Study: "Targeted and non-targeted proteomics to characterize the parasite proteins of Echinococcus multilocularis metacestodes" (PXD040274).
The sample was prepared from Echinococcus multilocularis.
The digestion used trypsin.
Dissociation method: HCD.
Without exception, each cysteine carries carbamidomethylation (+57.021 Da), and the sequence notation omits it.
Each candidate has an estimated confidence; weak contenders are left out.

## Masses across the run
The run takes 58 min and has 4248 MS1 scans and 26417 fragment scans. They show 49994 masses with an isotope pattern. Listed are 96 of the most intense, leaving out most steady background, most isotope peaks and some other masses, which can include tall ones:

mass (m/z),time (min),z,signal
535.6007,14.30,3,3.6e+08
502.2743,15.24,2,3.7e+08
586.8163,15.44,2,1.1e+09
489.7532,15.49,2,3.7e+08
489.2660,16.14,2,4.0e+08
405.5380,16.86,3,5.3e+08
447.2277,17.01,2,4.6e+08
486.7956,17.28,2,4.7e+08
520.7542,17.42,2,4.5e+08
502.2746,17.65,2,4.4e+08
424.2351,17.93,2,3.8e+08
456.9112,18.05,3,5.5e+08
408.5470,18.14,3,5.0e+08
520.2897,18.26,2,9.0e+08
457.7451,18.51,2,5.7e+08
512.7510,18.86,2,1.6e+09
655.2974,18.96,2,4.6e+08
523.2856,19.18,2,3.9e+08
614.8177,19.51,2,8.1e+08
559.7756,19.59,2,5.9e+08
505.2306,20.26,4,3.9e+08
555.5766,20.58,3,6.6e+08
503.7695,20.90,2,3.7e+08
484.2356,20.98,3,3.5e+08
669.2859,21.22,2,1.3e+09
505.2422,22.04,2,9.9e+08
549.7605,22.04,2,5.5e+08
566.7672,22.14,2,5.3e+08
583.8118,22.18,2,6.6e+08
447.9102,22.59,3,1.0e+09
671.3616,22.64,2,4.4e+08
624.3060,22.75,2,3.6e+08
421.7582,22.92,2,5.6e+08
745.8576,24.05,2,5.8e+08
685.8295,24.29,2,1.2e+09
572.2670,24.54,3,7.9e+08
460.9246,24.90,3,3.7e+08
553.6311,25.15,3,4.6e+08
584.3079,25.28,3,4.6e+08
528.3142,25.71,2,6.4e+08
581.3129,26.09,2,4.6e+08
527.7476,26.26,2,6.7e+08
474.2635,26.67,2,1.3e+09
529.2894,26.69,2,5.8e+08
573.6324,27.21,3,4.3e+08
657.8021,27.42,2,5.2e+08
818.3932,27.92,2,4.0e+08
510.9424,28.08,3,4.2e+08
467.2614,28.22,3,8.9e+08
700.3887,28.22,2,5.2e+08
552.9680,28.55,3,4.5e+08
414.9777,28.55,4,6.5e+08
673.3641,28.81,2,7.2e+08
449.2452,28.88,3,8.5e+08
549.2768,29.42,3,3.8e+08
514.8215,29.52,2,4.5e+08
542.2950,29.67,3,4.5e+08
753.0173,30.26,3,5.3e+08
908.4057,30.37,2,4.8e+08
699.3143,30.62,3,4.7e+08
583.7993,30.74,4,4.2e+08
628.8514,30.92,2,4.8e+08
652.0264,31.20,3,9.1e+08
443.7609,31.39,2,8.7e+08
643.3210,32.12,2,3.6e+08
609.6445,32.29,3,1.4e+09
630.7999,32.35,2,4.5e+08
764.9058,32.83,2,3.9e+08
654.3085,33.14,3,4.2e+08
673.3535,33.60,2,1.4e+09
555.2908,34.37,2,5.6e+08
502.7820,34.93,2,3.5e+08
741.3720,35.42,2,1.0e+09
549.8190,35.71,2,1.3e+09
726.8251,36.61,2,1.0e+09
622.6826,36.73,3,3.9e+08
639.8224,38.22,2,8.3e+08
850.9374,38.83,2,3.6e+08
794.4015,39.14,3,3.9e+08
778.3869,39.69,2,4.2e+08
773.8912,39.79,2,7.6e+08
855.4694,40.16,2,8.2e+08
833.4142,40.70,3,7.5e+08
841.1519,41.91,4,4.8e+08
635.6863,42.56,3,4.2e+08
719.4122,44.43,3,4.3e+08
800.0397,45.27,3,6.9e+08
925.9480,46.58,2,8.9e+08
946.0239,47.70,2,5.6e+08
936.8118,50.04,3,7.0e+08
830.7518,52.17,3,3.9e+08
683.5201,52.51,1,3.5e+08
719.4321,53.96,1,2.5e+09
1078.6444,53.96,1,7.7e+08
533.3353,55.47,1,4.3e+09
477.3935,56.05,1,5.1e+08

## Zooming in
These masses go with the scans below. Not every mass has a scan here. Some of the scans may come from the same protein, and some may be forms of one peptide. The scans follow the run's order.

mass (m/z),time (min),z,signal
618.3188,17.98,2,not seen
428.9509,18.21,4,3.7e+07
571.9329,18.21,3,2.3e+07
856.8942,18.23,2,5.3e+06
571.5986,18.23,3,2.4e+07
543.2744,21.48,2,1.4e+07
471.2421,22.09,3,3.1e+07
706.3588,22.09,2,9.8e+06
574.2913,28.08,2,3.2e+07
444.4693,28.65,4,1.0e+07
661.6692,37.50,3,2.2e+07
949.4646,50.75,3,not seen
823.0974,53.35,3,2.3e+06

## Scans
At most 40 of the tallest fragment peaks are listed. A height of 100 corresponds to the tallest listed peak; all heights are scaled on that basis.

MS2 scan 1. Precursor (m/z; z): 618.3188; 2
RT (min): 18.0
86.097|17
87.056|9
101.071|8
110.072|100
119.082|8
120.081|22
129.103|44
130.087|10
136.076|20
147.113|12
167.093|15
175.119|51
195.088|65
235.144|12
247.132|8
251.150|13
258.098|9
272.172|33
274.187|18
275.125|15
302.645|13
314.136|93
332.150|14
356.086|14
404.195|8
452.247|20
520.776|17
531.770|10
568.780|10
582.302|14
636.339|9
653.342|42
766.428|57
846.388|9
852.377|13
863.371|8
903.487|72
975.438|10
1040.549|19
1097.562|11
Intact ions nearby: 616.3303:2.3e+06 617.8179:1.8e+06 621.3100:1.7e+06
Assigned peaks:
mz,ion
175.119,y1 +R
582.302,y4 +YML
653.342,y5 +A
766.428,y6 +L
903.487,y7 +H
452.247,y7++
1040.549,y8 +H
520.776,y8++
1097.562,y9 +G
195.088,b2 +HG
332.150,b3 +H
314.136,b3-H2O
167.093,a2
247.132,HH-CO internal
251.150,HL internal
275.125,HH internal
86.097,imm L/I
110.072,imm H
136.076,imm Y
Best match: HGHHLAYMLR as its M+1 isotope
Match confidence: 99%

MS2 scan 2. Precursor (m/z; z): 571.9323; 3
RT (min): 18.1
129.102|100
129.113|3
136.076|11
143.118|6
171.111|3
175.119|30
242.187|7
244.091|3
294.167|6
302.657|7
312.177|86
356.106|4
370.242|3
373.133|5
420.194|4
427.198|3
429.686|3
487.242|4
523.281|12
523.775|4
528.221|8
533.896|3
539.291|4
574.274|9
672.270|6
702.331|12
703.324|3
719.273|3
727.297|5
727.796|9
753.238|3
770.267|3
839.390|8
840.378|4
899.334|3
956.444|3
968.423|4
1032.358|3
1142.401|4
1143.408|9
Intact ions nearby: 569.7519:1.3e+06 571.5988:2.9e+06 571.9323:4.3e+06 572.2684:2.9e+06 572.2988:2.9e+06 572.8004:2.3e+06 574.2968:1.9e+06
Assigned peaks:
mz,ion
175.119,y1 +R
312.177,y2 +H
427.198,y3 +D
574.274,y4 +F
702.331,y5 +Q
839.390,y6 +H
420.194,y6++
968.423,y7 +E
672.270,y10++ +DEM
242.187,b2 +LK
370.242,b3 +Q
294.167,y2-H2O
727.297,y11-H2O++
727.796,y11-NH3++
244.091,QD internal
373.133,QDE internal
528.221,HQFD internal
129.113,imm R
Best match: LKQDEMEHQFDHR as its M+1 isotope
Match confidence: 99%

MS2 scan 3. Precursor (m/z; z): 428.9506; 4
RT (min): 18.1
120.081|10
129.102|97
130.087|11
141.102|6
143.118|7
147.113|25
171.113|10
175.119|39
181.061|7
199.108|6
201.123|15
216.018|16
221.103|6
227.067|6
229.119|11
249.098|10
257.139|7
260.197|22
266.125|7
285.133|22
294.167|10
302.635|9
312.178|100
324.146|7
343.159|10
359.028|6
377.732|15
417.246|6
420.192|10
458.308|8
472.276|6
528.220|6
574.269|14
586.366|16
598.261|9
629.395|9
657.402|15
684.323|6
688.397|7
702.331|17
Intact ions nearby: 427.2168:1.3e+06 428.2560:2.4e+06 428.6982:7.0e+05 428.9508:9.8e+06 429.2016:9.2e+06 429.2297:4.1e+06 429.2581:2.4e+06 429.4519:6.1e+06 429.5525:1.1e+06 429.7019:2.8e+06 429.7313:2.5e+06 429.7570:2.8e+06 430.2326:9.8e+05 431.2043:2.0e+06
Assigned peaks:
mz,ion
175.119,y1 +R
312.178,y2 +H
574.269,y4 +FD
702.331,y5 +Q
294.167,y2-H2O
684.323,y5-H2O
343.159,y5-NH3++
528.220,HQFD internal
120.081,imm F
Best match: LKQDEMEHQFDHR
Match confidence: 90%

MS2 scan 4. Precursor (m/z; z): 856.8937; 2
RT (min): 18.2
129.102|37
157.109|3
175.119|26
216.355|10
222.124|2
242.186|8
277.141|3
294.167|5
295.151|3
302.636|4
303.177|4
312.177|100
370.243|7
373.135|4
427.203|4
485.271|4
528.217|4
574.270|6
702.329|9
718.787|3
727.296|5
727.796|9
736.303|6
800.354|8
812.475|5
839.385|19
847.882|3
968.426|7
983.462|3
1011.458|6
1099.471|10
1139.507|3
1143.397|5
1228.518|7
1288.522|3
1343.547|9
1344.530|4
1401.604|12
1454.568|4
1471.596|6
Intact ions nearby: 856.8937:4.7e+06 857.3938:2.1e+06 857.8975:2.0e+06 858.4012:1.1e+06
Same neutral mass as scan 3, in a different charge state and at about the same time. The peaks in common include that scan's y1, y2, y4 and y5.
Assigned peaks:
mz,ion
175.119,y1 +R
312.177,y2 +H
427.203,y3 +D
574.270,y4 +F
702.329,y5 +Q
839.385,y6 +H
968.426,y7 +E
1099.471,y8 +M
1228.518,y9 +E
1343.547,y10 +D
1471.596,y11 +Q
736.303,y11++
800.354,y12++ +K
242.186,b2 +LK
370.243,b3 +Q
485.271,b4 +D
1011.458,b8
1139.507,b9 +Q
1401.604,b11 +FD
157.109,y1-H2O
294.167,y2-H2O
295.151,y2-NH3
1454.568,y11-NH3
727.296,y11-H2O++
727.796,y11-NH3++
983.462,a8
847.882,p-H2O++
373.135,QDE internal
528.217,HQFD internal
Best match: LKQDEMEHQFDHR
Match confidence: 99%

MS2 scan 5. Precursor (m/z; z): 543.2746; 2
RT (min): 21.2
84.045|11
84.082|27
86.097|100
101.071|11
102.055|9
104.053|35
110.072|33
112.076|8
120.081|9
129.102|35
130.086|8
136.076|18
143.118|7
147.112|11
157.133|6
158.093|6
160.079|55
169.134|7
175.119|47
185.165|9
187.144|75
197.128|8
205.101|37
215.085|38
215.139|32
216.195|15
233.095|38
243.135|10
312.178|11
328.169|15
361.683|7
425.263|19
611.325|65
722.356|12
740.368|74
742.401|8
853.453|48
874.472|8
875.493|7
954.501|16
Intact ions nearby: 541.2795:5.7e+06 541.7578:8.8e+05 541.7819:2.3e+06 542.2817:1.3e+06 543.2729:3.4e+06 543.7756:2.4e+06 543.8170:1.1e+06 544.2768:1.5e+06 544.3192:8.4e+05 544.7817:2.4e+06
Assigned peaks:
mz,ion
175.119,y1 +R
312.178,y2 +H
425.263,y3 +I
611.325,y5 +GE
740.368,y6 +E
853.453,y7 +I
954.501,y8 +T
233.095,b2 +MT
158.093,y1-NH3
722.356,y6-H2O
361.683,y6-H2O++
215.085,b2-H2O
328.169,b3-H2O
205.101,a2
187.144,TI-CO internal
197.128,TI-H2O internal
215.139,TI internal
243.135,IE internal
84.045,imm E-H2O
86.097,imm L/I
102.055,imm E
104.053,imm M
110.072,imm H
Best match: MTIEGEIHR
Match confidence: 99%

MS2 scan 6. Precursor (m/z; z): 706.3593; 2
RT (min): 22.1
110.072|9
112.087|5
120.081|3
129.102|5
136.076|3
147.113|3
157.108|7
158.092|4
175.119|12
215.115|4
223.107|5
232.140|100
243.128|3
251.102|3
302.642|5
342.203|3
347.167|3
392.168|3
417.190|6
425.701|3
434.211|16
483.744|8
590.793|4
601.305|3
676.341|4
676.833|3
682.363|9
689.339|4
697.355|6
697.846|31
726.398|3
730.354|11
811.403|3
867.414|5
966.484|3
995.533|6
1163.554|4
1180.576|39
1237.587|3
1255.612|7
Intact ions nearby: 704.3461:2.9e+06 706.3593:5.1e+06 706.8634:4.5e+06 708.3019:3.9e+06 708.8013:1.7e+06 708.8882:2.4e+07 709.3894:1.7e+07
Assigned peaks:
mz,ion
175.119,y1 +R
232.140,y2 +G
347.167,y3 +D
682.363,y6 +HVV
811.403,y7 +E
995.533,y9 +AI
1255.612,y11 +ME
417.190,b3 +RME
730.354,b6 +AIE
867.414,b7 +H
434.211,b7++
966.484,b8 +V
483.744,b8++
1180.576,b10 +VD
590.793,b10++
1237.587,b11 +G
157.108,y1-H2O
158.092,y1-NH3
215.115,y2-NH3
425.701,b7-NH3++
1163.554,b10-NH3
697.355,p-H2O++
697.846,p-NH3++
110.072,imm H
112.087,imm R-NH3
Best match: RMEAIEHVVDGR
Match confidence: 99%

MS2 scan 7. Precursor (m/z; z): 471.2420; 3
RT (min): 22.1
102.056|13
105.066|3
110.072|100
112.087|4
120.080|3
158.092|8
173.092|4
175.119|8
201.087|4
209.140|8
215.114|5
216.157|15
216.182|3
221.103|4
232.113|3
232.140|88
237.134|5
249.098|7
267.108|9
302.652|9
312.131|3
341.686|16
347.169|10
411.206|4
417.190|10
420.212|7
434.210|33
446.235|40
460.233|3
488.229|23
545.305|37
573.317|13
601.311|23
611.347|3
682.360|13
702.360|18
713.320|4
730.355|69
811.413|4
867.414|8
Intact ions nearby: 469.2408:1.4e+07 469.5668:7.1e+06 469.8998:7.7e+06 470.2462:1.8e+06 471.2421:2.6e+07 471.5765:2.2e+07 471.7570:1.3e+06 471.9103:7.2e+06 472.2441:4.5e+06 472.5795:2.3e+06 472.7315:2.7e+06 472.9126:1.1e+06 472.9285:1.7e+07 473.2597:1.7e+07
The same neutral mass as scan 6, in a different charge state and at about the same time. The peaks in common include that scan's b6, b7, b7++, y1, y2, y3, y6 and y7.
Assigned peaks:
mz,ion
175.119,y1 +R
232.140,y2 +G
347.169,y3 +D
446.235,y4 +V
545.305,y5 +V
682.360,y6 +H
341.686,y6++
811.413,y7 +E
417.190,b3 +RME
488.229,b4 +A
601.311,b5 +I
730.355,b6 +E
867.414,b7 +H
434.210,b7++
158.092,y1-NH3
215.114,y2-NH3
460.233,a4
573.317,a5
702.360,a6
173.092,EA-CO internal
201.087,EA internal
209.140,HV-CO internal
237.134,HV internal
249.098,EH-H2O internal
267.108,EH internal
102.056,imm E
110.072,imm H
112.087,imm R-NH3
Best match: RMEAIEHVVDGR
Match confidence: 99%

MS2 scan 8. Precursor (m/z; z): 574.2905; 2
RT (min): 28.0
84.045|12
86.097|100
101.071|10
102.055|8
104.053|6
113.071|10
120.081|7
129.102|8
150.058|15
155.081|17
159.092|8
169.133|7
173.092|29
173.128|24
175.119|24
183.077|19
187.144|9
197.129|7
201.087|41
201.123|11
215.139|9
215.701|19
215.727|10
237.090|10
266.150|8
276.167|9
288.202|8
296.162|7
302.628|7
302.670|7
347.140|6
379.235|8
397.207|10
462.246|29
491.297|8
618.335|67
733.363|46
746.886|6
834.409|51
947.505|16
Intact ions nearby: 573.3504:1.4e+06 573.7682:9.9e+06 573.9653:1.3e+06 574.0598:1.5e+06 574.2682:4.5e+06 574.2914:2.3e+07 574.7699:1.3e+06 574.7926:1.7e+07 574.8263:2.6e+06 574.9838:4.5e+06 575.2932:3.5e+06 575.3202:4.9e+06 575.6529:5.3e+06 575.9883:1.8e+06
Assigned peaks:
mz,ion
175.119,y1 +R
276.167,y2 +T
462.246,y3 +W
618.335,y5 +GV
733.363,y6 +D
834.409,y7 +T
201.087,b2 +EA
183.077,b2-H2O
296.162,b3-H2O
397.207,b4-H2O
102.055,a1
173.092,a2
187.144,LT-CO internal
197.129,LT-H2O internal
215.139,LT internal
84.045,imm E-H2O
86.097,imm L/I
159.092,imm W
Best match: EALTDGVWTR
Match confidence: 99%

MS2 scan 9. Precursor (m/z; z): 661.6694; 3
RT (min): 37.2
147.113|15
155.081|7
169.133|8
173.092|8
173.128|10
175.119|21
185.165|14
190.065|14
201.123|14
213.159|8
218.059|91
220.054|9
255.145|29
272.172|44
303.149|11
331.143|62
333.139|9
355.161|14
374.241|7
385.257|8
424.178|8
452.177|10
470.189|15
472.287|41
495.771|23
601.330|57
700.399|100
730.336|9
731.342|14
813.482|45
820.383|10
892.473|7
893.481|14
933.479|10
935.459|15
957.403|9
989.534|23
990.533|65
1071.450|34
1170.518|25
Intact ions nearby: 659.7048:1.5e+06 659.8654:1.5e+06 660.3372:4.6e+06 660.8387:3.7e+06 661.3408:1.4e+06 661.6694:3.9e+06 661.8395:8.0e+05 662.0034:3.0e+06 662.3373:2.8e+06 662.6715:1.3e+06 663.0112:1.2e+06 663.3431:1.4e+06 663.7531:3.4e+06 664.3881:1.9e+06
Assigned peaks:
mz,ion
175.119,y1 +R
272.172,y2 +P
385.257,y3 +L
472.287,y4 +S
601.330,y5 +E
700.399,y6 +V
813.482,y7 +I
957.403,b10
1071.450,b11 +N
1170.518,b12 +V
255.145,y2-NH3
155.081,TA-H2O internal
173.092,TA internal
173.128,SL-CO internal
185.165,VI-CO internal
201.123,SL internal
213.159,VI internal
Best match: GTAGEGHEFANVIVESLPR
Match confidence: 99%

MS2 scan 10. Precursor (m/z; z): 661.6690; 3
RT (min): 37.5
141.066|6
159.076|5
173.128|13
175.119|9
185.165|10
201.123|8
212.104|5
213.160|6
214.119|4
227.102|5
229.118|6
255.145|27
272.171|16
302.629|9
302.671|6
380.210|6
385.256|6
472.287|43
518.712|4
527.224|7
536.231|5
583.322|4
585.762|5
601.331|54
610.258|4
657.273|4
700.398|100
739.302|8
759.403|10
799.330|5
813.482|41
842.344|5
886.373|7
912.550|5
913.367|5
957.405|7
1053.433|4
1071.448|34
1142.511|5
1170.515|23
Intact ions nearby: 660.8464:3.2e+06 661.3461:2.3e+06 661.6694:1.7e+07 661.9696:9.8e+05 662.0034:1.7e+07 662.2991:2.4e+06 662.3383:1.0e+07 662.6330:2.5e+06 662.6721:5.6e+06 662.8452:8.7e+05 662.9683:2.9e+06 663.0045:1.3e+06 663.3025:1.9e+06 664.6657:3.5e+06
The same precursor as scan 9 and at about the same time. Recurring here: scan 9's b12, y1, y2, y3, y4, y5, y6 and y7.
Assigned peaks:
mz,ion
175.119,y1 +R
272.171,y2 +P
385.256,y3 +L
472.287,y4 +S
601.331,y5 +E
700.398,y6 +V
813.482,y7 +I
912.550,y8 +V
159.076,b2 +GT
610.258,b7
739.302,b8 +E
886.373,b9 +F
957.405,b10 +A
1071.448,b11 +N
536.231,b11++
1170.515,b12 +V
585.762,b12++
255.145,y2-NH3
583.322,y5-H2O
141.066,b2-H2O
212.104,b3-H2O
1053.433,b11-H2O
527.224,b11-H2O++
173.128,SL-CO internal
185.165,VI-CO internal
201.123,SL internal
213.160,VI internal
214.119,NV internal
229.118,VE internal
Best match: GTAGEGHEFANVIVESLPR
Match confidence: 99%

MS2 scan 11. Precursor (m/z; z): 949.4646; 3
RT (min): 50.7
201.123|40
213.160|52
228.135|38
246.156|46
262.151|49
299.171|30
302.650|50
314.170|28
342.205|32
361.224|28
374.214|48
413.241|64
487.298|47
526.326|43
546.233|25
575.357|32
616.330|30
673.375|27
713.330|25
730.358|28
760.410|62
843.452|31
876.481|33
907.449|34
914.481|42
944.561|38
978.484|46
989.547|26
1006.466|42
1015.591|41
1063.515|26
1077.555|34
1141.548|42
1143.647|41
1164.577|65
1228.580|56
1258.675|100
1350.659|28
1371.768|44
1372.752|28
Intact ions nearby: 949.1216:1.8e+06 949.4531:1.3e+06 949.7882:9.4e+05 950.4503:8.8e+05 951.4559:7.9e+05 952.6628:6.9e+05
Assigned peaks:
mz,ion
246.156,y2 +AR
374.214,y3 +Q
487.298,y4 +L
673.375,y5 +W
760.410,y6 +S
907.449,y7 +M(ox)
978.484,y8 +A
1141.548,y9 +Y
1228.580,y10 +S
546.233,b5
730.358,b7 +AL
843.452,y7-CH4SO
914.481,y8-CH4SO
1077.555,y9-CH4SO
1164.577,y10-CH4SO
1350.659,y11-CH4SO
713.330,b7-NH3
Best match: TACNVALVGETGGSLWSYAM(ox)SWLQAR as its M+2 isotope
Match confidence: 90%

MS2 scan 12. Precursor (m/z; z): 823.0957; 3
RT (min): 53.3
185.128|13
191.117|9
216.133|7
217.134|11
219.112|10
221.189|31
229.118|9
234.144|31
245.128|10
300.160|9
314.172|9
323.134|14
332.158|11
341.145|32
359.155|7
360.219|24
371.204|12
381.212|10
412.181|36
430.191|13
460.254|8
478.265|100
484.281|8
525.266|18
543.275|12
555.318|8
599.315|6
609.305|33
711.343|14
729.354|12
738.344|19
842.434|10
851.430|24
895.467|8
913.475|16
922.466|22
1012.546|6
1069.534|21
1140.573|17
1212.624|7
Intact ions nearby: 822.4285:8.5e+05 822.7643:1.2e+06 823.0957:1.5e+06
Assigned peaks:
mz,ion
234.144,y2 +SK
381.212,y3 +F
478.265,y4 +P
609.305,y5 +M
738.344,y6 +E
851.430,y7 +L
922.466,y8 +A
1069.534,y9 +F
1140.573,y10 +A
359.155,b3 +ETQ
430.191,b4 +A
543.275,b5 +L
729.354,b6 +W
842.434,b7 +L
913.475,b8 +A
1012.546,b9 +V
1212.624,b11 +EA
216.133,y2-H2O
460.254,y4-H2O
341.145,b3-H2O
412.181,b4-H2O
525.266,b5-H2O
711.343,b6-H2O
895.467,b8-H2O
185.128,AL internal
191.117,AF-CO internal
217.134,PF-CO internal
219.112,AF internal
229.118,VE internal
245.128,PF internal
314.172,EAL internal
332.158,PFS internal
371.204,ALW internal
Best match: ETQALWLAVEALAFALEMPFSK as its M+2 isotope
Match confidence: 99%

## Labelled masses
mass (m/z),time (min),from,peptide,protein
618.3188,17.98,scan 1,HGHHLAYMLR as its M+1 isotope,MICOS complex subunit MIC60 (A0A068Y803)
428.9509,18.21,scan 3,LKQDEMEHQFDHR,MICOS complex subunit MIC60 (A0A068Y803)
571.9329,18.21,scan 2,LKQDEMEHQFDHR as its M+1 isotope,MICOS complex subunit MIC60 (A0A068Y803)
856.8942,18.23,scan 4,LKQDEMEHQFDHR,MICOS complex subunit MIC60 (A0A068Y803)
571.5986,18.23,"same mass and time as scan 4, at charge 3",LKQDEMEHQFDHR,MICOS complex subunit MIC60 (A0A068Y803)
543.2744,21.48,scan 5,MTIEGEIHR,MICOS complex subunit MIC60 (A0A068Y803)
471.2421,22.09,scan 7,RMEAIEHVVDGR,MICOS complex subunit MIC60 (A0A068Y803)
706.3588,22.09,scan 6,RMEAIEHVVDGR,MICOS complex subunit MIC60 (A0A068Y803)
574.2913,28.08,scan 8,EALTDGVWTR,MICOS complex subunit MIC60 (A0A068Y803)
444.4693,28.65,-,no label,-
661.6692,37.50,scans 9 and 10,GTAGEGHEFANVIVESLPR,MICOS complex subunit MIC60 (A0A068Y803)
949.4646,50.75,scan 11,TACNVALVGETGGSLWSYAM(ox)SWLQAR as its M+2 isotope,MICOS complex subunit MIC60 (A0A068Y803)
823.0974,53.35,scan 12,ETQALWLAVEALAFALEMPFSK as its M+2 isotope,MICOS complex subunit MIC60 (A0A068Y803)

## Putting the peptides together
- Scans 1, 2, 3, 4, 5, 6, 7, 8, 9, 10, 11 and 12: 8 peptides of MICOS complex subunit MIC60 (EmuJ_000851600, A0A068Y803). These scans cover residues 319-341, 351-359, 363-374, 383-404, 436-464 and 477-502 of its 626 residues.